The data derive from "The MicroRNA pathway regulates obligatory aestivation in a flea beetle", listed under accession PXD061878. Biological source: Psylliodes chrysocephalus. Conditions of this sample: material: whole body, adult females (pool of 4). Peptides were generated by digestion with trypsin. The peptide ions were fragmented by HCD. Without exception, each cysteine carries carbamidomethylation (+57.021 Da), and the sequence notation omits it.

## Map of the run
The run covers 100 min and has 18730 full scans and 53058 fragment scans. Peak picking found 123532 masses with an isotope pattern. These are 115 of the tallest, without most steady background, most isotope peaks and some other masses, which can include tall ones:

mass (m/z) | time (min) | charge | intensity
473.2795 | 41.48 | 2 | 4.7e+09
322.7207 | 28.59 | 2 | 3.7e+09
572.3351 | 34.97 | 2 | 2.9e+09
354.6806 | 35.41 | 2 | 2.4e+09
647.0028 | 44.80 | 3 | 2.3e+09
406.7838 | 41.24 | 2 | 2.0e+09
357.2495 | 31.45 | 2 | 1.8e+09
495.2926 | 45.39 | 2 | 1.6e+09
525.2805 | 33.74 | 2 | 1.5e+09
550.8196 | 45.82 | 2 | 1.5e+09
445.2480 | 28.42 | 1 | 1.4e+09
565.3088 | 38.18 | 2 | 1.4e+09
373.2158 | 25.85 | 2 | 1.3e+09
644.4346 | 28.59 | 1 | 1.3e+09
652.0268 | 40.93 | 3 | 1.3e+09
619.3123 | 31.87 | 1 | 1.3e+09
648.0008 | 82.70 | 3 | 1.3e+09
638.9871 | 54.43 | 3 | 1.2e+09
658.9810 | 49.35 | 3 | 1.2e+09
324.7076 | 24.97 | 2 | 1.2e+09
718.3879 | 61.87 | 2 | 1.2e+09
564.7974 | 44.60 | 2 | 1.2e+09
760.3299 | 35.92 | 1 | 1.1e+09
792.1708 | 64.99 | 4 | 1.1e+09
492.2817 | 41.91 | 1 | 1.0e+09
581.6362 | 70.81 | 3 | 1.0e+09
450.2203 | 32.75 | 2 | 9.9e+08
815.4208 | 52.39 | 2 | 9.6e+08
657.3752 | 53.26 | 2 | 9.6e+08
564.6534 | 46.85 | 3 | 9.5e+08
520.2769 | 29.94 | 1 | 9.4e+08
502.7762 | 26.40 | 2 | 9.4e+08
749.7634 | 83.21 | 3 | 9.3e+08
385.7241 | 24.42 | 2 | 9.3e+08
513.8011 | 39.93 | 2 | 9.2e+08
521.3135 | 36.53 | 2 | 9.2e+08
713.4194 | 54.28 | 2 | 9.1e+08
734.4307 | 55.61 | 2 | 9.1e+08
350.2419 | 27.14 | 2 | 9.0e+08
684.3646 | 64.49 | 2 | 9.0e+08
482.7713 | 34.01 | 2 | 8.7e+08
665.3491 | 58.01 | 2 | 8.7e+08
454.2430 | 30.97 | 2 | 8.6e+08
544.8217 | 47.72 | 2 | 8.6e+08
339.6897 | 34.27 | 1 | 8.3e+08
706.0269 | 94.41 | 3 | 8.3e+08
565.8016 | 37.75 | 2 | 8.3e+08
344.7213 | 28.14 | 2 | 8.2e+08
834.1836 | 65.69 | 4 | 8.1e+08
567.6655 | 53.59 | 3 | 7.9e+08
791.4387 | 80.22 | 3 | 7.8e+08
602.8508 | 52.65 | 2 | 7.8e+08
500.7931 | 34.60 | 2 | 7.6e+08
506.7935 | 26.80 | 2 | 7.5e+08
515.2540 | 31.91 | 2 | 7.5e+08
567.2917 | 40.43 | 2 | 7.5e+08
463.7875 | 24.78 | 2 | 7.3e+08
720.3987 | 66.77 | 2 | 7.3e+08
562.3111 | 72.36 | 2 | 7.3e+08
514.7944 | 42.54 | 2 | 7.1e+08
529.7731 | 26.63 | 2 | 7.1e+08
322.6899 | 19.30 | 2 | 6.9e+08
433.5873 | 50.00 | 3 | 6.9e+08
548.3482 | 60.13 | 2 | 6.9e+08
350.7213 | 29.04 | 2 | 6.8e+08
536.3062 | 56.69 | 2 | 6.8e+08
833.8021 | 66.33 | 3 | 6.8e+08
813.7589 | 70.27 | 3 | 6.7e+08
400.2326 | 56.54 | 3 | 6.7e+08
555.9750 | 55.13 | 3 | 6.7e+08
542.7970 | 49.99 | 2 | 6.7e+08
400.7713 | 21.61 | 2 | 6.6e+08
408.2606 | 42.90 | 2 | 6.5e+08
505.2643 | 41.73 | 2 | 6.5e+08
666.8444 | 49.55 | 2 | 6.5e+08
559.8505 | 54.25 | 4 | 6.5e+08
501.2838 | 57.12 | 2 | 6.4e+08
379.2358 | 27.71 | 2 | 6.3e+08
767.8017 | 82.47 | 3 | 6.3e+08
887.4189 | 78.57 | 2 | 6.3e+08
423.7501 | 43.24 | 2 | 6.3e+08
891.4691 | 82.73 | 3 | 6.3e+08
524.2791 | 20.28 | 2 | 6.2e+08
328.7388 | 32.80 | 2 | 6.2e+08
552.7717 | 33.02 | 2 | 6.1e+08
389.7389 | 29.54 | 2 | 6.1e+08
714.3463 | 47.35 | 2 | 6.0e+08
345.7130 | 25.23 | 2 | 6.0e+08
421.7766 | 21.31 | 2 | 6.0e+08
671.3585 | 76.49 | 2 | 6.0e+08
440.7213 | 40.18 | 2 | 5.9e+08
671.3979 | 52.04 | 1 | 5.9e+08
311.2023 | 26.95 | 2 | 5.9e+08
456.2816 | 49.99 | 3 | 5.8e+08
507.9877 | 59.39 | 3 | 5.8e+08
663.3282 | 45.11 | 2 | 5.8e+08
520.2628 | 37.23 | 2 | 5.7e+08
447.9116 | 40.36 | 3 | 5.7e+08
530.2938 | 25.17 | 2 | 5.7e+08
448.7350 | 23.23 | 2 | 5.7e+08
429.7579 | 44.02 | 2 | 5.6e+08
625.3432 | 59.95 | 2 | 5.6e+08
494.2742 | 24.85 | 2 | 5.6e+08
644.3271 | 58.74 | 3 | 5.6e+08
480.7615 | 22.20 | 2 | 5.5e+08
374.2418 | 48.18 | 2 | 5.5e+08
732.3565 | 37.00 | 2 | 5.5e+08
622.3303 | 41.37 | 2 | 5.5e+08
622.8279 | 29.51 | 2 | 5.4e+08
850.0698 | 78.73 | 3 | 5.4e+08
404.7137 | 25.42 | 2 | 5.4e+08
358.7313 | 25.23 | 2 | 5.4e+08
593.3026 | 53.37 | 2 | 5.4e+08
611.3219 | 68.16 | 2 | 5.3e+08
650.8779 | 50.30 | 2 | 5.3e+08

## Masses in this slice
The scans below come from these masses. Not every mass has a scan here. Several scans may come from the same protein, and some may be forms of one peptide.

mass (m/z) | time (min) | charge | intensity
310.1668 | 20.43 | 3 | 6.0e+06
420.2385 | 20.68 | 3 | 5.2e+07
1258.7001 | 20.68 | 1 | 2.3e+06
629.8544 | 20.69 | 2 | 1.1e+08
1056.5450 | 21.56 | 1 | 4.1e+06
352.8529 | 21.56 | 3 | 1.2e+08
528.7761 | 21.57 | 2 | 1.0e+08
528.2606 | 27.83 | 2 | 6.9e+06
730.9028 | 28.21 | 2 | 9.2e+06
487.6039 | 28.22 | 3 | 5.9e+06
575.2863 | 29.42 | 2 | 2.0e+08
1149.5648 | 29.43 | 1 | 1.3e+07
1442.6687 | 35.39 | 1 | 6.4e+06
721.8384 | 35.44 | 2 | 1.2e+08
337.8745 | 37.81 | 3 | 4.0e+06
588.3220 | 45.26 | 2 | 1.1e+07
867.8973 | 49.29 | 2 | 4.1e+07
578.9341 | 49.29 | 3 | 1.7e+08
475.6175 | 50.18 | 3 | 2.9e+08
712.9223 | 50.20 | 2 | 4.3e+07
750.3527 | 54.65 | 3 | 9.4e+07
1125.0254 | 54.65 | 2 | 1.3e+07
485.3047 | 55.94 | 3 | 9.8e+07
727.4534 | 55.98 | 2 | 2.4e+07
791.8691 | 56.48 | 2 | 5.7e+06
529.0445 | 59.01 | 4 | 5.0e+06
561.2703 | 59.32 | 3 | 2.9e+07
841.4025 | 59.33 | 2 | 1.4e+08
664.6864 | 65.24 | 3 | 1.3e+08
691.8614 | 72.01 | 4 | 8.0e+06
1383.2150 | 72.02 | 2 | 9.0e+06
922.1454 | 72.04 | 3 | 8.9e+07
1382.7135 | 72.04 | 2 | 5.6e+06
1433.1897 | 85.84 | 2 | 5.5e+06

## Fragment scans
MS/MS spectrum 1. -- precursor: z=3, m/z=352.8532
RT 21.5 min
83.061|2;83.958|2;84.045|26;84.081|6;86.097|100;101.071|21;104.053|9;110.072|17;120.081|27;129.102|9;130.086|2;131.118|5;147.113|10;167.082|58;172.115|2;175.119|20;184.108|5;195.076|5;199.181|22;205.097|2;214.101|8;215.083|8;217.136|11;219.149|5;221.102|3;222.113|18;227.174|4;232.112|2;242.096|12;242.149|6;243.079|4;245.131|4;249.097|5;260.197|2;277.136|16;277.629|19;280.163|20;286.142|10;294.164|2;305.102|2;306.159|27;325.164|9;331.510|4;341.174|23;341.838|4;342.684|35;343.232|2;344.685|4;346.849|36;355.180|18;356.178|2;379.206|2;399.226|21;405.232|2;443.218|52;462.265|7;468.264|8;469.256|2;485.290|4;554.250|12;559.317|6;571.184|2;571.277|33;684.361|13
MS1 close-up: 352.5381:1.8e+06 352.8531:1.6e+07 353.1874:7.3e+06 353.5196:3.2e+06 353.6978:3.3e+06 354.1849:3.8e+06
Explained peaks: 175.12 -> y1 +R | 306.16 -> y2 +M | 443.22 -> y3 +H | 222.11 -> y3²⁺ | 571.28 -> y4 +Q | 286.14 -> y4²⁺ | 684.36 -> y5 +L | 342.68 -> y5²⁺ | 399.23 -> y6²⁺ +L | 554.25 -> y4-NH3 | 277.63 -> y4-NH3²⁺ | 242.10 -> b2-H2O | 243.08 -> b2-NH3 | 355.18 -> b3-H2O | 468.26 -> b4-H2O | 101.07 -> a1 | 232.11 -> a2 | 346.85 -> precursor-H2O³⁺ | 199.18 -> LL-CO internal | 217.14 -> ML-CO internal | 227.17 -> LL internal | 242.15 -> LQ internal | 245.13 -> ML internal | 379.21 -> LQH internal | 84.05 -> imm. Q-NH3 | 86.10 -> imm. L/I | 104.05 -> imm. M | 110.07 -> imm. H
Suggested sequence: QMLLQHMR (99%)

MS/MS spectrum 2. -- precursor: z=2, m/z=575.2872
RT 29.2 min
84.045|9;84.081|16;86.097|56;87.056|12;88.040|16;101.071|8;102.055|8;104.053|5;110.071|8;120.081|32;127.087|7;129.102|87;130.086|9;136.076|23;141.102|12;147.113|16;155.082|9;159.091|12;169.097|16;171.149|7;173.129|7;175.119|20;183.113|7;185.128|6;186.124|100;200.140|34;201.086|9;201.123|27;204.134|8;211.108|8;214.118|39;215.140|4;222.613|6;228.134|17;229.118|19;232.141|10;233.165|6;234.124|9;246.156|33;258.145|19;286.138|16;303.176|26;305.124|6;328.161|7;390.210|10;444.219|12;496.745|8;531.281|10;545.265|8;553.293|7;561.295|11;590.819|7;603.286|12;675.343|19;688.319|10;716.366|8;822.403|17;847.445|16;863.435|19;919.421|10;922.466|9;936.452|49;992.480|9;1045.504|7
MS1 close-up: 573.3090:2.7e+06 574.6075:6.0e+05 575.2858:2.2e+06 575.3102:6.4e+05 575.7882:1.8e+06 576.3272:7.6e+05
Explained peaks: 175.12 -> y1 +R | 246.16 -> y2 +A | 561.30 -> y5 +SLD | 675.34 -> y6 +N | 822.40 -> y7 +F | 936.45 -> y8 +N | 214.12 -> b2 +NV | 328.16 -> b3 +N | 919.42 -> y8-NH3 | 87.06 -> a1 | 186.12 -> a2 | 86.10 -> imm. L/I | 88.04 -> imm. D | 120.08 -> imm. F
Suggested sequence: NVNFNSLDAR (99%)

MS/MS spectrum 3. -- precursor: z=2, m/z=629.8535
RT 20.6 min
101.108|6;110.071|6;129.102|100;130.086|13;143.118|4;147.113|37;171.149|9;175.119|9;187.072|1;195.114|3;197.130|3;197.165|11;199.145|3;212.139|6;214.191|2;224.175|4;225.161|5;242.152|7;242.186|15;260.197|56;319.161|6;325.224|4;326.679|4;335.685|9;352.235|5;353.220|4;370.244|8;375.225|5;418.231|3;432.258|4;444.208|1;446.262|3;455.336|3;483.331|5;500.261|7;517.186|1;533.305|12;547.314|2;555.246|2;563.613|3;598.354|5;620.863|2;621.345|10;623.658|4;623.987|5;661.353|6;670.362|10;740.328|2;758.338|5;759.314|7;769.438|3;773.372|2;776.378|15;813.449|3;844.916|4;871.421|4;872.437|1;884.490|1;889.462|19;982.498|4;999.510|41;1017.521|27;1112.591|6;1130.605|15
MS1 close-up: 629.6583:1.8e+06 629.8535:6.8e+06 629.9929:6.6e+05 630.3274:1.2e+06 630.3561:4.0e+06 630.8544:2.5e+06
Explained peaks: 147.11 -> y1 +K | 260.20 -> y2 +I | 375.23 -> y3 +D | 446.26 -> y4 +A | 547.31 -> y5 +T | 661.35 -> y6 +N | 776.38 -> y7 +D | 889.46 -> y8 +I | 1017.52 -> y9 +Q | 1130.61 -> y10 +I | 242.19 -> b2 +KI | 370.24 -> b3 +Q | 483.33 -> b4 +I | 598.35 -> b5 +D | 813.45 -> b7 +NT | 884.49 -> b8 +A | 999.51 -> b9 +D | 500.26 -> b9²⁺ | 1112.59 -> b10 +I | 129.10 -> y1-H2O | 130.09 -> y1-NH3 | 872.44 -> y8-NH3 | 224.18 -> b2-H2O | 225.16 -> b2-NH3 | 352.24 -> b3-H2O | 353.22 -> b3-NH3 | 982.50 -> b9-NH3 | 101.11 -> a1 | 214.19 -> a2 | 455.34 -> a4 | 621.35 -> precursor-NH3²⁺ | 187.07 -> AD internal | 242.15 -> IQ internal | 444.21 -> IDNT internal
Suggested sequence: KIQIDNTADIK (99%)

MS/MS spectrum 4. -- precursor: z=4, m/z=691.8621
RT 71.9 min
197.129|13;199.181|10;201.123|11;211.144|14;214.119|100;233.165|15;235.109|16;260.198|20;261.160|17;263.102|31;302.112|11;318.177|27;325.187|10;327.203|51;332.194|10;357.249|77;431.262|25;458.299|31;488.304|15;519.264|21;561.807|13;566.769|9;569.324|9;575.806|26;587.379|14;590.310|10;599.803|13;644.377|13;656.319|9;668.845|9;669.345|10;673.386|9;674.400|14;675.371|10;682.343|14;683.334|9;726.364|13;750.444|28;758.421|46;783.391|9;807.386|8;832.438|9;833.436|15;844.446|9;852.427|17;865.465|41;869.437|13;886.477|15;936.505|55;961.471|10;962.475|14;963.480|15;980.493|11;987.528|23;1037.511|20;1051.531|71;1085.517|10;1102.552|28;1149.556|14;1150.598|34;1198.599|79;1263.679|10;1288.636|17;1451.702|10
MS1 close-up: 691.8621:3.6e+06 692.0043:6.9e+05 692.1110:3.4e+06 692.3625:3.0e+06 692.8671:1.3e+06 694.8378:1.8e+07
Explained peaks: 260.20 -> y2 +LK | 357.25 -> y3 +P | 458.30 -> y4 +T | 644.38 -> y5 +W | 758.42 -> y6 +N | 886.48 -> y7 +Q | 987.53 -> y8 +T | 1102.55 -> y9 +D | 1288.64 -> y10 +W | 214.12 -> b2 +NV | 327.20 -> b3 +L | 1085.52 -> y9-NH3 | 325.19 -> PVQ internal
Suggested sequence: NVLPVQGYHGIQGLWDTQNWTPLK (90%)

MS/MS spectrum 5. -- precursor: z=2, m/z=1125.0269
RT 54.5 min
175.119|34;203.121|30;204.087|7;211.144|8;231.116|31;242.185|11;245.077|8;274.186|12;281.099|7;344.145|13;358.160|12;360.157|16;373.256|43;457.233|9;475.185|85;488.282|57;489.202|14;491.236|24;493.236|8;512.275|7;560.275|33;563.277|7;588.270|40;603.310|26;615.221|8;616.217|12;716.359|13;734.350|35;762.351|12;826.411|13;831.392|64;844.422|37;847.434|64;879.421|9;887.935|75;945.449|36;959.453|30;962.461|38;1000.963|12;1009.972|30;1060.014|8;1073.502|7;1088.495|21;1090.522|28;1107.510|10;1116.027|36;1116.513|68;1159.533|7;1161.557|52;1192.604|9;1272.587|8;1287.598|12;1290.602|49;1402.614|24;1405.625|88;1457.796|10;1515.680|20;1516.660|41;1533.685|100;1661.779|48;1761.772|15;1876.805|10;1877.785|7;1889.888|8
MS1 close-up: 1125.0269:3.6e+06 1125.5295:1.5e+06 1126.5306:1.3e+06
Explained peaks: 175.12 -> y1 +R | 274.19 -> y2 +V | 373.26 -> y3 +V | 488.28 -> y4 +D | 603.31 -> y5 +D | 734.35 -> y6 +M | 847.43 -> y7 +L | 962.46 -> y8 +D | 1090.52 -> y9 +Q | 1161.56 -> y10 +A | 1290.60 -> y11 +E | 1405.63 -> y12 +D | 1533.69 -> y13 +Q | 1661.78 -> y14 +K | 831.39 -> y14²⁺ | 887.94 -> y15²⁺ +L | 1889.89 -> y16 +D | 945.45 -> y16²⁺ | 1009.97 -> y17²⁺ +E | 231.12 -> b2 +MV | 360.16 -> b3 +E | 475.19 -> b4 +D | 588.27 -> b5 +L | 716.36 -> b6 +K | 844.42 -> b7 +Q | 959.45 -> b8 +D | 1088.50 -> b9 +E | 1159.53 -> b10 +A | 1287.60 -> b11 +Q | 1402.61 -> b12 +D | 1761.77 -> b15 +LMD | 1876.81 -> b16 +D | 1073.50 -> y9-NH3 | 1272.59 -> y11-H2O | 1516.66 -> y13-NH3 | 879.42 -> y15-NH3²⁺ | 1000.96 -> y17-H2O²⁺ | 826.41 -> b7-H2O | 203.12 -> a2 | 560.28 -> a5 | 1116.03 -> precursor-H2O²⁺ | 1116.51 -> precursor-NH3²⁺ | 242.19 -> LK internal | 245.08 -> ED internal | 344.15 -> VED internal | 358.16 -> EDL internal
Suggested sequence: MVEDLKQDEAQDLMDDVVR (99%)

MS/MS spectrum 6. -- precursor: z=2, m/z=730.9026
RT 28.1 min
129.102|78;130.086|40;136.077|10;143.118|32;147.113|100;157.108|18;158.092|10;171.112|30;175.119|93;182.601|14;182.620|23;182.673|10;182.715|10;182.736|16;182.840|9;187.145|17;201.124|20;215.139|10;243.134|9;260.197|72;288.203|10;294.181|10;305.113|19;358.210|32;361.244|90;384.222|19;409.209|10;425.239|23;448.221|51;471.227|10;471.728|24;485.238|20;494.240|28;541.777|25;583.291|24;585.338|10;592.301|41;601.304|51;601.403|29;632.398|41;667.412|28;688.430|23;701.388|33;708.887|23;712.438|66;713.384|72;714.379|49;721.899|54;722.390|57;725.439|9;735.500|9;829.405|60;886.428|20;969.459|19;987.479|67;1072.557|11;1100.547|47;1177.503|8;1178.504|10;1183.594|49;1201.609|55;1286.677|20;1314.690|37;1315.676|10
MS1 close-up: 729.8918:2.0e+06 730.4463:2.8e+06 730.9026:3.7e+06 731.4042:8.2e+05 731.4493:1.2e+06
Explained peaks: 147.11 -> y1 +K | 260.20 -> y2 +I | 361.24 -> y3 +T | 632.40 -> y6 +GTI | 585.34 -> b5 | 714.38 -> b6 +E | 829.41 -> b7 +D | 886.43 -> b8 +G | 987.48 -> b9 +T | 494.24 -> b9²⁺ | 1201.61 -> b11 +IT | 601.30 -> b11²⁺ | 1314.69 -> b12 +I | 129.10 -> y1-H2O | 130.09 -> y1-NH3 | 1286.68 -> y12-H2O | 969.46 -> b9-H2O | 485.24 -> b9-H2O²⁺ | 541.78 -> b10-H2O²⁺ | 1183.59 -> b11-H2O | 592.30 -> b11-H2O²⁺ | 721.90 -> precursor-H2O²⁺ | 722.39 -> precursor-NH3²⁺ | 187.15 -> TI-CO internal | 201.12 -> VT internal | 215.14 -> TI internal
Suggested sequence: RVTVEEDGTITIK (99%)

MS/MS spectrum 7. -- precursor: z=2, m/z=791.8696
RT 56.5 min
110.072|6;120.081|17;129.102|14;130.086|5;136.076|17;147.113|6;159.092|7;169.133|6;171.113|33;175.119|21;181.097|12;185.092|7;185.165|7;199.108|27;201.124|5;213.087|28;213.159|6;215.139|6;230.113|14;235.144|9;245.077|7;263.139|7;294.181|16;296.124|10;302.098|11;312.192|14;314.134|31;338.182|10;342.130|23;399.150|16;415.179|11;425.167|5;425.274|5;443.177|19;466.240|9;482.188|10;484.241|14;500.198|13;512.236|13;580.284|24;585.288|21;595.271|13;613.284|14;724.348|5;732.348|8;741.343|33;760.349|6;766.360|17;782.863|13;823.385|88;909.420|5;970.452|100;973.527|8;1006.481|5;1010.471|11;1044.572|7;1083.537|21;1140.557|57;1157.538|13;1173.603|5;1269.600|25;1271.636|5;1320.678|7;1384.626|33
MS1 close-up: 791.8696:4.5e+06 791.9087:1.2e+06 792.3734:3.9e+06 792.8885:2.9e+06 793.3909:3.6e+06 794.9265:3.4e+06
Explained peaks: 175.12 -> y1 +R | 338.18 -> y2 +Y | 466.24 -> y3 +Q | 580.28 -> y4 +N | 766.36 -> y5 +W | 823.39 -> y6 +G | 970.45 -> y7 +F | 1083.54 -> y8 +L | 1140.56 -> y9 +G | 1269.60 -> y10 +E | 1384.63 -> y11 +D | 741.34 -> y12²⁺ +P | 199.11 -> b2 +TP | 314.13 -> b3 +D | 443.18 -> b4 +E | 500.20 -> b5 +G | 613.28 -> b6 +L | 760.35 -> b7 +F | 181.10 -> b2-H2O | 296.12 -> b3-H2O | 425.17 -> b4-H2O | 482.19 -> b5-H2O | 595.27 -> b6-H2O | 171.11 -> a2 | 415.18 -> a4 | 585.29 -> a6 | 782.86 -> precursor-H2O²⁺ | 185.09 -> PD-CO internal | 213.09 -> PD internal | 245.08 -> DE internal | 302.10 -> DEG internal | 342.13 -> PDE internal | 399.15 -> PDEG internal | 512.24 -> PDEGL internal | 120.08 -> imm. F | 136.08 -> imm. Y | 159.09 -> imm. W
Suggested sequence: TPDEGLFGWNQYR (99%)

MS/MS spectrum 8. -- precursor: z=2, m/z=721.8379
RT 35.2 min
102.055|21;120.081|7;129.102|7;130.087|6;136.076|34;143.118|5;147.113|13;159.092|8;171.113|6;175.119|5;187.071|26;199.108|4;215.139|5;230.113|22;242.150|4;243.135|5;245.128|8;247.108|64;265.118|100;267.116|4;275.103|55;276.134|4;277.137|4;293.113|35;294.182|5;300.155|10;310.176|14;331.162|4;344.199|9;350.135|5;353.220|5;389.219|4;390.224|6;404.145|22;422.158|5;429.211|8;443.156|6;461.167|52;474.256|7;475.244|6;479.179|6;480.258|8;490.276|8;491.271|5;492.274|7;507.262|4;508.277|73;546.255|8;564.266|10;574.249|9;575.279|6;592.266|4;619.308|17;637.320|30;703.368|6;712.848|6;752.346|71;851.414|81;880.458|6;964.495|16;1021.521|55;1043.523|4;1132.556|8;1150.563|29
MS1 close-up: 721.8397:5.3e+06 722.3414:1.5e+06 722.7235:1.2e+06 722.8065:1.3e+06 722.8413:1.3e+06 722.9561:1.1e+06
Explained peaks: 147.11 -> y1 +K | 310.18 -> y2 +Y | 508.28 -> y4 +PT | 637.32 -> y5 +E | 752.35 -> y6 +D | 851.41 -> y7 +V | 964.50 -> y8 +L | 1021.52 -> y9 +G | 1150.56 -> y10 +E | 293.11 -> b2 +EY | 422.16 -> b3 +E | 479.18 -> b4 +G | 592.27 -> b5 +L | 129.10 -> y1-H2O | 130.09 -> y1-NH3 | 619.31 -> y5-H2O | 1132.56 -> y10-H2O | 275.10 -> b2-H2O | 404.15 -> b3-H2O | 461.17 -> b4-H2O | 574.25 -> b5-H2O | 102.06 -> a1 | 265.12 -> a2 | 564.27 -> a5 | 143.12 -> GL-CO internal | 171.11 -> GL internal | 187.07 -> EG internal | 199.11 -> PT internal | 300.16 -> EGL internal | 350.14 -> YEG internal | 136.08 -> imm. Y
Suggested sequence: EYEGLVDEPTYK (99%)

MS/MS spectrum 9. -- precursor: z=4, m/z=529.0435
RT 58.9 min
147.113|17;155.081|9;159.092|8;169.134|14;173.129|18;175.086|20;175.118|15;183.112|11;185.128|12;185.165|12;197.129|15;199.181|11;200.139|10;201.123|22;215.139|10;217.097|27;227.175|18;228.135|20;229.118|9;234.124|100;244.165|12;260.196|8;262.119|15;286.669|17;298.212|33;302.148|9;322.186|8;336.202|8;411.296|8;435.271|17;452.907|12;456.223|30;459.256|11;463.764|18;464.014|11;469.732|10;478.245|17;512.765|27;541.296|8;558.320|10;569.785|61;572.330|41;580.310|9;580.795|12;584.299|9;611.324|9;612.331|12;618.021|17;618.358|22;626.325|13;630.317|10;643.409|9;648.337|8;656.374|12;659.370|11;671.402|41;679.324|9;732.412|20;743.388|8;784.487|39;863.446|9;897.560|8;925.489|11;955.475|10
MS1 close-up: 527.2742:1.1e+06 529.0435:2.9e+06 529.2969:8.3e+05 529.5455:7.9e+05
Explained peaks: 175.12 -> y1 +R | 322.19 -> y2 +F | 435.27 -> y3 +I | 572.33 -> y4 +H | 286.67 -> y4²⁺ | 671.40 -> y5 +V | 336.20 -> y5²⁺ | 784.49 -> y6 +L | 897.56 -> y7 +I | 656.37 -> y11²⁺ | 618.02 -> y16³⁺ | 463.76 -> y16⁴⁺ | 262.12 -> b2 +NF | 234.12 -> a2 | 541.30 -> PSDKI internal | 464.01 -> y16⁴⁺ M+1 | 618.36 -> y16³⁺ M+1
Suggested sequence: NFPSDKITQANILVHIFR (99%)

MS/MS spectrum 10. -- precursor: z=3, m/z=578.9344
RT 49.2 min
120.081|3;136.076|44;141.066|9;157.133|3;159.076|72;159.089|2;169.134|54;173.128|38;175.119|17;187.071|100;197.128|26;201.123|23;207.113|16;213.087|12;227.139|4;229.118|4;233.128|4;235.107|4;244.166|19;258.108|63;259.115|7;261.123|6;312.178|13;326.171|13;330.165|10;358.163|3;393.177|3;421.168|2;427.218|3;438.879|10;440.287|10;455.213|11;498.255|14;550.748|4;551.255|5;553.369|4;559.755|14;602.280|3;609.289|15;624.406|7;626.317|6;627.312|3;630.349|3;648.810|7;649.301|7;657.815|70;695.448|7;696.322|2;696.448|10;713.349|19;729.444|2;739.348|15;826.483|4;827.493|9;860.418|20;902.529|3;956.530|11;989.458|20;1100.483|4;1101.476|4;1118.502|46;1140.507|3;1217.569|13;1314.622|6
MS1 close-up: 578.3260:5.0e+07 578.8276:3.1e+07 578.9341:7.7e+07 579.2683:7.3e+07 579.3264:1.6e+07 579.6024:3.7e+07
Explained peaks: 175.12 -> y1 +R | 312.18 -> y2 +H | 498.26 -> y3 +W | 626.32 -> y4 +Q | 713.35 -> y5 +S | 860.42 -> y6 +F | 989.46 -> y7 +E | 1118.50 -> y8 +E | 559.76 -> y8²⁺ | 1217.57 -> y9 +V | 609.29 -> y9²⁺ | 1314.62 -> y10 +P | 657.82 -> y10²⁺ | 739.35 -> y11²⁺ +Y | 187.07 -> b2 +DA | 258.11 -> b3 +A | 421.17 -> b4 +Y | 696.32 -> y5-NH3 | 1100.48 -> y8-H2O | 1101.48 -> y8-NH3 | 550.75 -> y8-H2O²⁺ | 648.81 -> y10-H2O²⁺ | 649.30 -> y10-NH3²⁺ | 159.08 -> a2 | 393.18 -> a4 | 169.13 -> PV-CO internal | 197.13 -> PV internal | 207.11 -> AY-CO internal | 229.12 -> VE internal | 233.13 -> YP-CO internal | 235.11 -> AY internal | 261.12 -> YP internal | 326.17 -> PVE internal | 358.16 -> VEE internal | 455.21 -> PVEE internal | 602.28 -> PVEEF internal | 120.08 -> imm. F | 136.08 -> imm. Y | 551.26 -> y8-H2O²⁺ M+1
Suggested sequence: DAAYPVEEFSQWHR (99%)
Probably mixed in: SLEMAALPVPK [z=2] - 201.12 -> b2 | 244.17 -> y2 | 330.17 -> b3 | 440.29 -> y4 | 553.37 -> y5 | 624.41 -> y6 | 695.45 -> y7 | 826.48 -> y8

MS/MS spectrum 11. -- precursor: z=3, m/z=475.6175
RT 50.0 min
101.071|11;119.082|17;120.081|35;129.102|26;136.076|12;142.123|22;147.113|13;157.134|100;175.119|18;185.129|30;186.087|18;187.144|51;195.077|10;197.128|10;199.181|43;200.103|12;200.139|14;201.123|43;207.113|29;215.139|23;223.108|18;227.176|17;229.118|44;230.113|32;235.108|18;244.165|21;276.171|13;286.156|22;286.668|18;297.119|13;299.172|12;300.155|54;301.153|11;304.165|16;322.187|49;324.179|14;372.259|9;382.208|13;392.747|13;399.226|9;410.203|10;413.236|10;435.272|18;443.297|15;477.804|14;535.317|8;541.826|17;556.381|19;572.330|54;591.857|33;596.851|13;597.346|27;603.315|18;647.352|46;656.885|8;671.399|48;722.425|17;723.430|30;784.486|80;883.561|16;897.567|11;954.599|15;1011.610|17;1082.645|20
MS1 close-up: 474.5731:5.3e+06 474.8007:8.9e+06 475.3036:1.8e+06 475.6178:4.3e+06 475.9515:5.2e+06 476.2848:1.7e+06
Against scan 9, this peptide measures about 688.31 Da lighter. The peaks in common include scan 9's y1, y2, y3, y4, y4²⁺, y5, y6 and y7.
Explained peaks: 175.12 -> y1 +R | 322.19 -> y2 +F | 435.27 -> y3 +I | 572.33 -> y4 +H | 286.67 -> y4²⁺ | 671.40 -> y5 +V | 784.49 -> y6 +L | 392.75 -> y6²⁺ | 897.57 -> y7 +I | 1011.61 -> y8 +N | 1082.65 -> y9 +A | 541.83 -> y9²⁺ | 215.14 -> b2 +IT | 597.35 -> y10-NH3²⁺ | 197.13 -> b2-H2O | 187.14 -> a2 | 299.17 -> ANI internal | 301.15 -> TQA internal | 101.07 -> imm. Q | 120.08 -> imm. F
Suggested sequence: ITQANILVHIFR (99%)

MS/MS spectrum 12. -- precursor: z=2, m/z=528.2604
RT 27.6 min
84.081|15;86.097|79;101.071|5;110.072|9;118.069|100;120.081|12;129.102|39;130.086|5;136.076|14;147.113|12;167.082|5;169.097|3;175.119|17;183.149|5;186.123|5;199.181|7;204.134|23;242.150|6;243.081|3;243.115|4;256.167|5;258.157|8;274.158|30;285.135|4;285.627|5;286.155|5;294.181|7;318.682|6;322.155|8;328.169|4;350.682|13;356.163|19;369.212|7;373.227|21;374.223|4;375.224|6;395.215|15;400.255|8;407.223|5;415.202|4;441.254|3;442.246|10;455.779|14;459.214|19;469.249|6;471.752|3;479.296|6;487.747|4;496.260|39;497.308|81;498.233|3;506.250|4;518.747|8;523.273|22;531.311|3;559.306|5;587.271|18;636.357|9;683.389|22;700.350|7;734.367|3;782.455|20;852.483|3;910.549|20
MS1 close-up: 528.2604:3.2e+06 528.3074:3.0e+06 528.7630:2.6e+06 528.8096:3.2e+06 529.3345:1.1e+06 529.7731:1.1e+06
Explained peaks: 175.12 -> y1 +R | 322.16 -> y2 +M[+15.9949] | 459.21 -> y3 +H | 587.27 -> y4 +Q | 700.35 -> y5 +L | 350.68 -> y5²⁺ | 407.22 -> y6²⁺ +L | 243.08 -> b2 +[-17.0265]-QM | 356.16 -> b3 +L | 469.25 -> b4 +L | 734.37 -> b6 +QH | 258.16 -> y2-CH4SO | 395.22 -> y3-CH4SO | 523.27 -> y4-CH4SO | 285.63 -> y4-NH3²⁺ | 636.36 -> y5-CH4SO | 318.68 -> y5-CH4SO²⁺ | 375.22 -> y6-CH4SO²⁺ | 328.17 -> a3 | 441.25 -> a4 | 496.26 -> precursor-CH4SO²⁺ | 86.10 -> imm. L/I | 101.07 -> imm. Q | 110.07 -> imm. H
Suggested sequence: [-17.0265]-QMLLQHM[+15.9949]R (99%)

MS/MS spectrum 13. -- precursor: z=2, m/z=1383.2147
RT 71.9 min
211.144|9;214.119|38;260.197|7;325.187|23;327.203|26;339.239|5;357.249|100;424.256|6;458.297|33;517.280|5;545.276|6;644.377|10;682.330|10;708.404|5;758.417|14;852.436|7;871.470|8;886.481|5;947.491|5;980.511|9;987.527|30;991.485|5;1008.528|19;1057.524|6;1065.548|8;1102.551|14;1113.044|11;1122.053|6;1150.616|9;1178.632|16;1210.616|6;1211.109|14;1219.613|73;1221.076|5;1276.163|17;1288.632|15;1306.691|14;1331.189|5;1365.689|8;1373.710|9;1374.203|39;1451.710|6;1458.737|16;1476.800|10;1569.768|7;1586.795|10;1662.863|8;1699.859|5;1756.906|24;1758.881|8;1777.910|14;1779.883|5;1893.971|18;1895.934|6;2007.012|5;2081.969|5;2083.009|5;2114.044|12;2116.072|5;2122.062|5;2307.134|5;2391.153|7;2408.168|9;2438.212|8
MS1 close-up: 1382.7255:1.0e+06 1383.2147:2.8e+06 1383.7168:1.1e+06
Explained peaks: 260.20 -> y2 +LK | 357.25 -> y3 +P | 458.30 -> y4 +T | 644.38 -> y5 +W | 758.42 -> y6 +N | 886.48 -> y7 +Q | 987.53 -> y8 +T | 1102.55 -> y9 +D | 1288.63 -> y10 +W | 1458.74 -> y12 +GL | 1586.80 -> y13 +Q | 1756.91 -> y15 +GI | 1893.97 -> y16 +H | 947.49 -> y16²⁺ | 2114.04 -> y18 +GY | 1057.52 -> y18²⁺ | 2438.21 -> y21 +PVQ | 1219.61 -> y21²⁺ | 1276.16 -> y22²⁺ +L | 214.12 -> b2 +NV | 327.20 -> b3 +L | 424.26 -> b4 +P | 708.40 -> b7 +VQG | 871.47 -> b8 +Y | 1008.53 -> b9 +H | 1065.55 -> b10 +G | 1178.63 -> b11 +I | 1306.69 -> b12 +Q | 1476.80 -> b14 +GL | 1662.86 -> b15 +W | 1777.91 -> b16 +D | 2007.01 -> b18 +TQ | 2307.13 -> b20 +NW | 2408.17 -> b21 +T | 339.24 -> y3-H2O | 1569.77 -> y13-NH3 | 1113.04 -> y19-NH3²⁺ | 1210.62 -> y21-H2O²⁺ | 1211.11 -> y21-NH3²⁺ | 2391.15 -> b21-NH3 | 1373.71 -> precursor-H2O²⁺ | 1374.20 -> precursor-NH3²⁺ | 211.14 -> LP internal | 325.19 -> PVQ internal | 682.33 -> PVQGYH internal
Suggested sequence: NVLPVQGYHGIQGLWDTQNWTPLK at M+1 (99%)

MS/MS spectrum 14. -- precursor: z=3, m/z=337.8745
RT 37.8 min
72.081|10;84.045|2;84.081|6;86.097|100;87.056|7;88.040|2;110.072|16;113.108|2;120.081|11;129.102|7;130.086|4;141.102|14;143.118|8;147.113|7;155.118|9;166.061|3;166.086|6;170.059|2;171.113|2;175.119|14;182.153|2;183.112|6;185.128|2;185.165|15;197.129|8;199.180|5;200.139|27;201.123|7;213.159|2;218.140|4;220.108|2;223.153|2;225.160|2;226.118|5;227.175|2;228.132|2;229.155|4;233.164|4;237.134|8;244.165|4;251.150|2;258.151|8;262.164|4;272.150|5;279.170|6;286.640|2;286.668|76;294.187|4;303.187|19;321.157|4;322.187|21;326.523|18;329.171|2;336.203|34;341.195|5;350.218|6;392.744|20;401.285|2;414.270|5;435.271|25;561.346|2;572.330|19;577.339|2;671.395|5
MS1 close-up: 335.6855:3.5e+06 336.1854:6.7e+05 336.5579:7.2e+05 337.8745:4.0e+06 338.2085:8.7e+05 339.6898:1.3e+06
Compared with scan 11, the neutral mass is about 413.23 Da lighter. The peaks in common include scan 11's y1, y2, y3, y4, y4²⁺, y5 and y6²⁺.
Explained peaks: 175.12 -> y1 +R | 322.19 -> y2 +F | 435.27 -> y3 +I | 218.14 -> y3²⁺ | 572.33 -> y4 +H | 286.67 -> y4²⁺ | 671.40 -> y5 +V | 336.20 -> y5²⁺ | 392.74 -> y6²⁺ +L | 262.16 -> y6³⁺ | 228.13 -> b2 +NI | 577.34 -> b5 +LVH | 87.06 -> a1 | 200.14 -> a2 | 185.17 -> LV-CO internal | 199.18 -> IL-CO internal | 213.16 -> LV internal | 223.15 -> HI-CO internal | 227.18 -> IL internal | 237.13 -> VH internal | 251.15 -> HI internal | 350.22 -> LVH internal | 72.08 -> imm. V | 86.10 -> imm. L/I | 110.07 -> imm. H | 120.08 -> imm. F
Suggested sequence: NILVHIFR (99%)

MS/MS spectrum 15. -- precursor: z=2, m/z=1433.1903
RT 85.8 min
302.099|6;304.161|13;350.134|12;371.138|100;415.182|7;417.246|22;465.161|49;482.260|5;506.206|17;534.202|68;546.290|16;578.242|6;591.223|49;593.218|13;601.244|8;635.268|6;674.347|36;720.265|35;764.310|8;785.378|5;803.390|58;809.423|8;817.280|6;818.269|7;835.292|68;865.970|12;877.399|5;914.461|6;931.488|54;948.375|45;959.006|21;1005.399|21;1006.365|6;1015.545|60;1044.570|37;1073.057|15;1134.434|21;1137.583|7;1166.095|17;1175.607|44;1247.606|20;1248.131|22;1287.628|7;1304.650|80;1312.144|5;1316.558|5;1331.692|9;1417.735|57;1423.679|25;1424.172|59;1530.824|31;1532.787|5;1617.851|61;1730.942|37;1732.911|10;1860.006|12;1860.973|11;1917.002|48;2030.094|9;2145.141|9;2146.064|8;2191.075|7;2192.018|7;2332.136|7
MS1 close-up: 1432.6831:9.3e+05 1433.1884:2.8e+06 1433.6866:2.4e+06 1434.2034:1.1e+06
Explained peaks: 304.16 -> y2 +ER | 417.25 -> y3 +L | 546.29 -> y4 +E | 674.35 -> y5 +Q | 803.39 -> y6 +E | 931.49 -> y7 +K | 1044.57 -> y8 +L | 1175.61 -> y9 +M | 1304.65 -> y10 +E | 1417.74 -> y11 +I | 2192.02 -> b19 | 785.38 -> y6-H2O | 914.46 -> y7-NH3 | 1287.63 -> y10-NH3 | 371.14 -> b3-NH3 | 534.20 -> b4-NH3 | 591.22 -> b5-NH3 | 720.27 -> b6-NH3 | 835.29 -> b7-NH3 | 948.38 -> b8-NH3 | 1005.40 -> b9-NH3 | 1134.43 -> b10-NH3 | 1424.17 -> precursor-H2O²⁺ | 302.10 -> GED internal | 350.13 -> YGE internal | 415.18 -> GEDL internal | 465.16 -> YGED internal
Suggested sequence: QMQYGEDLGELSPIEMLKEQELER (90%)

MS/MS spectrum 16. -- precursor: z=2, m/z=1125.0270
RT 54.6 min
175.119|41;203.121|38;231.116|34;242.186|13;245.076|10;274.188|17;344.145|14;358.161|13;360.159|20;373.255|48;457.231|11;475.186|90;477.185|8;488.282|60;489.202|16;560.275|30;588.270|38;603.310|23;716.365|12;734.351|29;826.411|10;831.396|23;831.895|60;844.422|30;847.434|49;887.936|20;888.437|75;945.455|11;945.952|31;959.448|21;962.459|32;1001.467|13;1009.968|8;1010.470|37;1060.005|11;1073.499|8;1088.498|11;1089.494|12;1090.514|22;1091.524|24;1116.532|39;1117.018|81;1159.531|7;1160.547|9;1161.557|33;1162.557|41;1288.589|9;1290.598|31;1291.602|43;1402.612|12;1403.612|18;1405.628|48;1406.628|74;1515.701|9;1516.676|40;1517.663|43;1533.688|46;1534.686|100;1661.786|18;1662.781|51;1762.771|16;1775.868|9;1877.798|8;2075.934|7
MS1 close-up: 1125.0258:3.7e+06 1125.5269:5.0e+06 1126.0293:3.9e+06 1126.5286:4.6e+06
The same precursor as scan 5 and at about the same time. Shared peaks include scan 5's y11, y12, y13, y14, y14²⁺, y15²⁺, y16²⁺ and y17²⁺.
Explained peaks: 175.12 -> y1 +R | 274.19 -> y2 +V | 373.26 -> y3 +V | 488.28 -> y4 +D | 603.31 -> y5 +D | 734.35 -> y6 +M | 847.43 -> y7 +L | 962.46 -> y8 +D | 1090.51 -> y9 +Q | 1161.56 -> y10 +A | 1290.60 -> y11 +E | 1405.63 -> y12 +D | 1533.69 -> y13 +Q | 1661.79 -> y14 +K | 831.40 -> y14²⁺ | 887.94 -> y15²⁺ +L | 945.46 -> y16²⁺ +D | 1009.97 -> y17²⁺ +E | 231.12 -> b2 +MV | 360.16 -> b3 +E | 475.19 -> b4 +D | 588.27 -> b5 +L | 716.37 -> b6 +K | 844.42 -> b7 +Q | 959.45 -> b8 +D | 1088.50 -> b9 +E | 1159.53 -> b10 +A | 1402.61 -> b12 +QD | 1515.70 -> b13 +L | 1073.50 -> y9-NH3 | 826.41 -> b7-H2O | 203.12 -> a2 | 560.28 -> a5 | 242.19 -> LK internal | 245.08 -> ED internal | 344.15 -> VED internal | 358.16 -> EDL internal | 457.23 -> VEDL internal | 1089.49 -> b9 M+1 | 1091.52 -> y9 M+1 | 1162.56 -> y10 M+1 | 1291.60 -> y11 M+1 | 1403.61 -> b12 M+1 | 1406.63 -> y12 M+1
Suggested sequence: MVEDLKQDEAQDLMDDVVR (99%)

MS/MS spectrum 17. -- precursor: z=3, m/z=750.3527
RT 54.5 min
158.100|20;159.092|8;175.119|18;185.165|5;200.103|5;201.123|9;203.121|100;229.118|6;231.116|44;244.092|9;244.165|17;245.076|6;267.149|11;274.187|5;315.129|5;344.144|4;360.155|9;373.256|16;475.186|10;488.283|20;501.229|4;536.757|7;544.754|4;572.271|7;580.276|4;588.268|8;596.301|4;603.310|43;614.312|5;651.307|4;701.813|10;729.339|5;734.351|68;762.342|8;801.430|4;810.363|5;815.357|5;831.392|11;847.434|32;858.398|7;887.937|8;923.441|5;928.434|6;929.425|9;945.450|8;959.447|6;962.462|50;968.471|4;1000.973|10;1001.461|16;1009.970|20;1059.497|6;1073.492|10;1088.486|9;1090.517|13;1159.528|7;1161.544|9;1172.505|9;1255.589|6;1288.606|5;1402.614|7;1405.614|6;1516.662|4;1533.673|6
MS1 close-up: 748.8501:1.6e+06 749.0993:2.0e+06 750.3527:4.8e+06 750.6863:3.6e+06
The same neutral mass as scan 5, at another charge and at about the same time. The peaks in common include that scan's y9, y10, y12, y13, y14²⁺, y15²⁺, y16²⁺ and y17²⁺.
Explained peaks: 175.12 -> y1 +R | 274.19 -> y2 +V | 373.26 -> y3 +V | 488.28 -> y4 +D | 603.31 -> y5 +D | 734.35 -> y6 +M | 847.43 -> y7 +L | 962.46 -> y8 +D | 1090.52 -> y9 +Q | 1161.54 -> y10 +A | 1405.61 -> y12 +DE | 1533.67 -> y13 +Q | 831.39 -> y14²⁺ +K | 887.94 -> y15²⁺ +L | 945.45 -> y16²⁺ +D | 1009.97 -> y17²⁺ +E | 1059.50 -> y18²⁺ +V | 231.12 -> b2 +MV | 360.16 -> b3 +E | 475.19 -> b4 +D | 588.27 -> b5 +L | 959.45 -> b8 +KQD | 1088.49 -> b9 +E | 544.75 -> b9²⁺ | 1159.53 -> b10 +A | 580.28 -> b10²⁺ | 1402.61 -> b12 +QD | 701.81 -> b12²⁺ | 1073.49 -> y9-NH3 | 536.76 -> y9-H2O²⁺ | 572.27 -> y10-H2O²⁺ | 1516.66 -> y13-NH3 | 1000.97 -> y17-H2O²⁺ | 1001.46 -> y17-NH3²⁺ | 815.36 -> b14-NH3²⁺ | 203.12 -> a2 | 200.10 -> AQ internal | 201.12 -> VE-CO internal | 229.12 -> VE internal | 244.09 -> QD internal | 245.08 -> ED internal | 315.13 -> AQD internal | 344.14 -> VED internal | 501.23 -> KQDE internal
Suggested sequence: MVEDLKQDEAQDLMDDVVR (99%)

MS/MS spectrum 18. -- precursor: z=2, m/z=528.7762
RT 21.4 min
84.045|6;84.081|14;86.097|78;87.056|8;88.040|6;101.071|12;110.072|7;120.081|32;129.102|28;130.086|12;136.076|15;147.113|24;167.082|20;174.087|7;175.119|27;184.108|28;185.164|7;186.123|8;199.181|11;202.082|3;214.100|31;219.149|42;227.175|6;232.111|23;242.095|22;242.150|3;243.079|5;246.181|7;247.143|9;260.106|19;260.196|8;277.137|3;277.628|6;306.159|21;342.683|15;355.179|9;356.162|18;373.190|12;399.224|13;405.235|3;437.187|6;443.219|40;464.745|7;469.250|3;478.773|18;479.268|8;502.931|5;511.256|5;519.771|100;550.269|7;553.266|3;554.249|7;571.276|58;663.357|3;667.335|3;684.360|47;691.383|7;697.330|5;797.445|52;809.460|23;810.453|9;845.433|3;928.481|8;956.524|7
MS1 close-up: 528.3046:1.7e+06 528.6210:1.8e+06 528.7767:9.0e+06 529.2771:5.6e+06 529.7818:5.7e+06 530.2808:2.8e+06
The same neutral mass as scan 1, in a different charge state and at about the same time. The peaks in common include scan 1's y1, y2, y3, y4, y5, y5²⁺ and y6²⁺.
Explained peaks: 175.12 -> y1 +R | 306.16 -> y2 +M | 443.22 -> y3 +H | 571.28 -> y4 +Q | 684.36 -> y5 +L | 342.68 -> y5²⁺ | 797.45 -> y6 +L | 399.22 -> y6²⁺ | 928.48 -> y7 +M | 464.75 -> y7²⁺ | 260.11 -> b2 +QM | 373.19 -> b3 +L | 553.27 -> y4-H2O | 554.25 -> y4-NH3 | 277.63 -> y4-NH3²⁺ | 667.34 -> y5-NH3 | 242.10 -> b2-H2O | 243.08 -> b2-NH3 | 355.18 -> b3-H2O | 356.16 -> b3-NH3 | 469.25 -> b4-NH3 | 101.07 -> a1 | 232.11 -> a2 | 519.77 -> precursor-H2O²⁺ | 199.18 -> LL-CO internal | 227.18 -> LL internal | 242.15 -> LQ internal | 84.05 -> imm. Q-NH3 | 86.10 -> imm. L/I | 110.07 -> imm. H
Suggested sequence: QMLLQHMR (99%)

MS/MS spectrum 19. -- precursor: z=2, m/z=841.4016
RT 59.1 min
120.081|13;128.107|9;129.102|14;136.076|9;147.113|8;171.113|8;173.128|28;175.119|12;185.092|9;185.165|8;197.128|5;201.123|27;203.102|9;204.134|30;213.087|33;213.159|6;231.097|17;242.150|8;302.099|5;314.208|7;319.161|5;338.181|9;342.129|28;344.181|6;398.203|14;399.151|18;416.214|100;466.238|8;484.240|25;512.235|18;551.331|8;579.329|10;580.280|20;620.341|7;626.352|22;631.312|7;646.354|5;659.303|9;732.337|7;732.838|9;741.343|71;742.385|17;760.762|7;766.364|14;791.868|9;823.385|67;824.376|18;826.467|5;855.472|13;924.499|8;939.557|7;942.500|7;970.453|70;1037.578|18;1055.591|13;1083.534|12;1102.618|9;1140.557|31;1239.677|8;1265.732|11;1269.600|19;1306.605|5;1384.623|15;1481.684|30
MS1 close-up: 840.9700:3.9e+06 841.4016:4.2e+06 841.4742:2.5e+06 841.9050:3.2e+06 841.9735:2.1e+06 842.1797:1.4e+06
Compared with scan 7, the neutral mass is about 99.06 Da heavier. Recurring here: that scan's y5, y6, y7, y8, y9, y10, y11 and y12²⁺.
Explained peaks: 175.12 -> y1 +R | 338.18 -> y2 +Y | 466.24 -> y3 +Q | 580.28 -> y4 +N | 766.36 -> y5 +W | 823.39 -> y6 +G | 970.45 -> y7 +F | 1083.53 -> y8 +L | 1140.56 -> y9 +G | 1269.60 -> y10 +E | 1384.62 -> y11 +D | 1481.68 -> y12 +P | 741.34 -> y12²⁺ | 791.87 -> y13²⁺ +T | 201.12 -> b2 +VT | 732.34 -> y12-H2O²⁺ | 173.13 -> a2 | 171.11 -> GL internal | 185.09 -> PD-CO internal | 213.09 -> PD internal | 302.10 -> DEG internal | 342.13 -> PDE internal | 399.15 -> PDEG internal | 512.24 -> PDEGL internal | 659.30 -> PDEGLF internal | 120.08 -> imm. F | 136.08 -> imm. Y | 732.84 -> y12-H2O²⁺ M+1
Suggested sequence: VTPDEGLFGWNQYR (99%)
Probably mixed in: SLIQHYLSLPIPDGK [z=2] - 147.11 -> y1 | 204.13 -> y2 | 314.21 -> b3 | 319.16 -> y3 | 416.21 -> y4 | 579.33 -> b5 | 626.35 -> y6 | 742.39 -> b6 | 826.47 -> y8 | 855.47 -> b7 | 942.50 -> b8 | 1055.59 -> b9 | 1102.62 -> y10 | 1239.68 -> y11 | 1265.73 -> b11

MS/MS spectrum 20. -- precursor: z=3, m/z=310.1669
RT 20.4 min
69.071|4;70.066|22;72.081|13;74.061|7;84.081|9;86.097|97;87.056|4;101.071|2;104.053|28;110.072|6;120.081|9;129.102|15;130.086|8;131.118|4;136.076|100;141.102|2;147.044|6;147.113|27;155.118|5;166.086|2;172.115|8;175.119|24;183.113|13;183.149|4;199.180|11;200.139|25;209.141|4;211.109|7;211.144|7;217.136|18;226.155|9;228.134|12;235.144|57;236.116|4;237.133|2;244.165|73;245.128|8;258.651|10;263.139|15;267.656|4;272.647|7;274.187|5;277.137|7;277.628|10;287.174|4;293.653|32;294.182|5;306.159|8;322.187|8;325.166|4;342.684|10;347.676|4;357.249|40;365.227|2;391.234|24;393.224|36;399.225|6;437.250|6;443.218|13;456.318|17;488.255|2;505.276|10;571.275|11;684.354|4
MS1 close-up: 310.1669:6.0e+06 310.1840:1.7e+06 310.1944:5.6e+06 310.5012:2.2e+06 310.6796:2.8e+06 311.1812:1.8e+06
Relative to scan 1, this peptide measures about 128.06 Da lighter. Shared peaks include that scan's y1, y2, y3, y4, y5, y5²⁺ and y6²⁺.
Explained peaks: 175.12 -> y1 +R | 306.16 -> y2 +M | 443.22 -> y3 +H | 571.28 -> y4 +Q | 684.35 -> y5 +L | 342.68 -> y5²⁺ | 399.23 -> y6²⁺ +L | 245.13 -> b2 +ML | 277.63 -> y4-NH3²⁺ | 217.14 -> a2 | 86.10 -> imm. L/I | 101.07 -> imm. Q | 104.05 -> imm. M | 110.07 -> imm. H
Suggested sequence: MLLQHMR (95%)

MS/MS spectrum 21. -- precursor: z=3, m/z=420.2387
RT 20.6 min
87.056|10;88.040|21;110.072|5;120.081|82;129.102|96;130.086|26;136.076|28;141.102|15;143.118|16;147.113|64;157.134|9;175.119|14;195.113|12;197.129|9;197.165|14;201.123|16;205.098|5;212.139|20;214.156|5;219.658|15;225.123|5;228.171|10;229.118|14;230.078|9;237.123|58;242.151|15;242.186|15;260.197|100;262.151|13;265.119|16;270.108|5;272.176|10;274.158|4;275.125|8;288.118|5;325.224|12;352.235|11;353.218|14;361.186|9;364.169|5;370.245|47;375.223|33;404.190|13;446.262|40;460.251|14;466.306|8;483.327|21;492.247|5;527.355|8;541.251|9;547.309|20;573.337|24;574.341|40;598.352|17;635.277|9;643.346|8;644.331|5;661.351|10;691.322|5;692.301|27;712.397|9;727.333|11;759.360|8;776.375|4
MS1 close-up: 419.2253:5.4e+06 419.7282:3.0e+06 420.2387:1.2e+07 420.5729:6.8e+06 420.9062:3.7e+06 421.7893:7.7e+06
Same neutral mass as scan 3, in a different charge state and at about the same time. Recurring here: scan 3's b5, y1, y2, y3, y4, y5, y6 and y7.
Explained peaks: 147.11 -> y1 +K | 260.20 -> y2 +I | 375.22 -> y3 +D | 446.26 -> y4 +A | 547.31 -> y5 +T | 274.16 -> y5²⁺ | 661.35 -> y6 +N | 776.38 -> y7 +D | 242.19 -> b2 +KI | 370.25 -> b3 +Q | 483.33 -> b4 +I | 598.35 -> b5 +D | 712.40 -> b6 +N | 129.10 -> y1-H2O | 130.09 -> y1-NH3 | 643.35 -> y6-H2O | 352.24 -> b3-H2O | 353.22 -> b3-NH3 | 466.31 -> b4-NH3 | 270.11 -> TAD-H2O internal | 288.12 -> TAD internal | 87.06 -> imm. N | 88.04 -> imm. D
Suggested sequence: KIQIDNTADIK (99%)

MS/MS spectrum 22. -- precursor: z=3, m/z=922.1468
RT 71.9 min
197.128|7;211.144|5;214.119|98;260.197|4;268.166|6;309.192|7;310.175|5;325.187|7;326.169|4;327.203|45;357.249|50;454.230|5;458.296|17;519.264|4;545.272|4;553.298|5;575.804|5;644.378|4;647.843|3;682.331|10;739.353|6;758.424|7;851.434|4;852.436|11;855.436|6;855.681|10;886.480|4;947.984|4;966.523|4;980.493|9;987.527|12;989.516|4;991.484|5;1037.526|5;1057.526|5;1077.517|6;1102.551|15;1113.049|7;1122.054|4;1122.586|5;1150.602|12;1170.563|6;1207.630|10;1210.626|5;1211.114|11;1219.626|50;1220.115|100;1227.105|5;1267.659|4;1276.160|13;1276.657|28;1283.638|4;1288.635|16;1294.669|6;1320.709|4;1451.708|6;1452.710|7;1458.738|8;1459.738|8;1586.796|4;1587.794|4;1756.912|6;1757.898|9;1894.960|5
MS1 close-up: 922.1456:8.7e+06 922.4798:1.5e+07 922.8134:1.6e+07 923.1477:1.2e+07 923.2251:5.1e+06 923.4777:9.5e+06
Same neutral mass as scan 4, in a different charge state and at about the same time. The peaks in common include that scan's y3, y4, y5, y6, y7, y8, y9 and y10.
Explained peaks: 260.20 -> y2 +LK | 357.25 -> y3 +P | 458.30 -> y4 +T | 644.38 -> y5 +W | 758.42 -> y6 +N | 886.48 -> y7 +Q | 987.53 -> y8 +T | 1102.55 -> y9 +D | 1288.64 -> y10 +W | 1458.74 -> y12 +GL | 1586.80 -> y13 +Q | 1756.91 -> y15 +GI | 1057.53 -> y18²⁺ +GYH | 1219.63 -> y21²⁺ +PVQ | 1276.16 -> y22²⁺ +L | 214.12 -> b2 +NV | 327.20 -> b3 +L | 1113.05 -> y19-NH3²⁺ | 1211.11 -> y21-NH3²⁺ | 309.19 -> b3-H2O | 310.18 -> b3-NH3 | 197.13 -> PV internal | 211.14 -> LP internal | 325.19 -> PVQ internal | 545.27 -> PVQGY internal | 682.33 -> PVQGYH internal | 1276.66 -> y22²⁺ M+1 | 1459.74 -> y12 M+1 | 1587.79 -> y13 M+1
Suggested sequence: NVLPVQGYHGIQGLWDTQNWTPLK (99%)

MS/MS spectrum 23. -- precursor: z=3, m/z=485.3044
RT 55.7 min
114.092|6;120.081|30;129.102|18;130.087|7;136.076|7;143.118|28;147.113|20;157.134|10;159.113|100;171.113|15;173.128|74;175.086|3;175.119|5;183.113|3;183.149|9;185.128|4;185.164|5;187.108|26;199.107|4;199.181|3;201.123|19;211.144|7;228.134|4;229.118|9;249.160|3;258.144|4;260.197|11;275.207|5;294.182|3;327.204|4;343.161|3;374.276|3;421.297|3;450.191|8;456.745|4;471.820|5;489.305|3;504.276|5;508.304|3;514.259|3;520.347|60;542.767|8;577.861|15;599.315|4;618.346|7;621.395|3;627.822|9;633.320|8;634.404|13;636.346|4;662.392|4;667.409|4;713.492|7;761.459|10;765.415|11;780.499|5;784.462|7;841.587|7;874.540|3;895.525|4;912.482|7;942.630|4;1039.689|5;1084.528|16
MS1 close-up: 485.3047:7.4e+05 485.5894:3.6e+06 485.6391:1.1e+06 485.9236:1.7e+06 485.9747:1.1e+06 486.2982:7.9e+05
Explained peaks: 147.11 -> y1 +K | 260.20 -> y2 +I | 713.49 -> y6 | 841.59 -> y7 +K | 421.30 -> y7²⁺ | 942.63 -> y8 +T | 471.82 -> y8²⁺ | 1039.69 -> y9 +P | 520.35 -> y9²⁺ | 577.86 -> y10²⁺ +D | 634.40 -> y11²⁺ +I | 187.11 -> b2 +SV | 129.10 -> y1-H2O | 130.09 -> y1-NH3 | 159.11 -> a2 | 327.20 -> PTK internal | 667.41 -> PTKLNI internal
Suggested sequence: SVIDPTKLNIIIK (99%)

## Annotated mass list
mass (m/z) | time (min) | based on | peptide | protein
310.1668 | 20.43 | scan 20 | MLLQHMR | Uncharacterized protein (A0A9P0CBI3)
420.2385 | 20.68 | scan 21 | KIQIDNTADIK | Uncharacterized protein (A0A9P0CBI3)
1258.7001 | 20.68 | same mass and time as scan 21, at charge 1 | KIQIDNTADIK | Uncharacterized protein (A0A9P0CBI3)
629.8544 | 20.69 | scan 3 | KIQIDNTADIK | Uncharacterized protein (A0A9P0CBI3)
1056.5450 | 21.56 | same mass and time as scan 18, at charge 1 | QMLLQHMR | Uncharacterized protein (A0A9P0CBI3)
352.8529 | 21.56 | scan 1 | QMLLQHMR | Uncharacterized protein (A0A9P0CBI3)
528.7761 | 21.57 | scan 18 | QMLLQHMR | Uncharacterized protein (A0A9P0CBI3)
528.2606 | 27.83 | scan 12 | [-17.0265]-QMLLQHM[+15.9949]R | Uncharacterized protein (A0A9P0CBI3)
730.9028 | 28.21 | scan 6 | RVTVEEDGTITIK | Uncharacterized protein (A0A9P0CBI3)
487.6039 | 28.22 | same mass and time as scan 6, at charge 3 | RVTVEEDGTITIK | Uncharacterized protein (A0A9P0CBI3)
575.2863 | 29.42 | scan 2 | NVNFNSLDAR | Uncharacterized protein (A0A9P0CBI3)
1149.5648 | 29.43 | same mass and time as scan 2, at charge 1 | NVNFNSLDAR | Uncharacterized protein (A0A9P0CBI3)
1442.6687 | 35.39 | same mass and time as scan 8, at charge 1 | EYEGLVDEPTYK | Uncharacterized protein (A0A9P0CBI3)
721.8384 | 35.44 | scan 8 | EYEGLVDEPTYK | Uncharacterized protein (A0A9P0CBI3)
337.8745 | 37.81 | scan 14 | NILVHIFR | Uncharacterized protein (A0A9P0CBI3)
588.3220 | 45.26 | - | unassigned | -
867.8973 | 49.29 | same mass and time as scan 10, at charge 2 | DAAYPVEEFSQWHR | Uncharacterized protein (A0A9P0CBI3)
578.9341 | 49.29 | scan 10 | DAAYPVEEFSQWHR | Uncharacterized protein (A0A9P0CBI3)
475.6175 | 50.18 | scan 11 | ITQANILVHIFR | Uncharacterized protein (A0A9P0CBI3)
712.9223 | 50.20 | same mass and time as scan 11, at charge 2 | ITQANILVHIFR | Uncharacterized protein (A0A9P0CBI3)
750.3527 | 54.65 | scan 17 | MVEDLKQDEAQDLMDDVVR | Uncharacterized protein (A0A9P0CBI3)
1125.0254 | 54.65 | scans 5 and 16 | MVEDLKQDEAQDLMDDVVR | Uncharacterized protein (A0A9P0CBI3)
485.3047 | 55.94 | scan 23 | SVIDPTKLNIIIK | Uncharacterized protein (A0A9P0CBI3)
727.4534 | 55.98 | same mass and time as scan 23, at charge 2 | SVIDPTKLNIIIK | Uncharacterized protein (A0A9P0CBI3)
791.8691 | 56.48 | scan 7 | TPDEGLFGWNQYR | Uncharacterized protein (A0A9P0CBI3)
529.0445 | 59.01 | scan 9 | NFPSDKITQANILVHIFR | Uncharacterized protein (A0A9P0CBI3)
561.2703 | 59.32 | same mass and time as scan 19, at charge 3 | VTPDEGLFGWNQYR | Uncharacterized protein (A0A9P0CBI3)
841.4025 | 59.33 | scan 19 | VTPDEGLFGWNQYR | Uncharacterized protein (A0A9P0CBI3)
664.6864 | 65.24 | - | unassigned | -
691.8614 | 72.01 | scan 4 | NVLPVQGYHGIQGLWDTQNWTPLK | Uncharacterized protein (A0A9P0CBI3)
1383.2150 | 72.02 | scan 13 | NVLPVQGYHGIQGLWDTQNWTPLK at M+1 | Uncharacterized protein (A0A9P0CBI3)
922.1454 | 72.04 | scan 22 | NVLPVQGYHGIQGLWDTQNWTPLK | Uncharacterized protein (A0A9P0CBI3)
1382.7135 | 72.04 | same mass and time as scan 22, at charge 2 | NVLPVQGYHGIQGLWDTQNWTPLK | Uncharacterized protein (A0A9P0CBI3)
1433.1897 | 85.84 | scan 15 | QMQYGEDLGELSPIEMLKEQELER | Uncharacterized protein (A0A9P0CBI3)

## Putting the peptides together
- Scans 1, 2, 3, 4, 5, 6, 7, 8, 9, 10, 11, 12, 13, 14, 15, 16, 17, 18, 19, 20, 21, 22 and 23: 16 peptides of Uncharacterized protein (PSYICH_LOCUS1702, A0A9P0CBI3). These scans cover residues 23-35, 47-59, 67-87, 91-120, 151-169, 175-188, 192-229 and 231-262 of its 375 residues.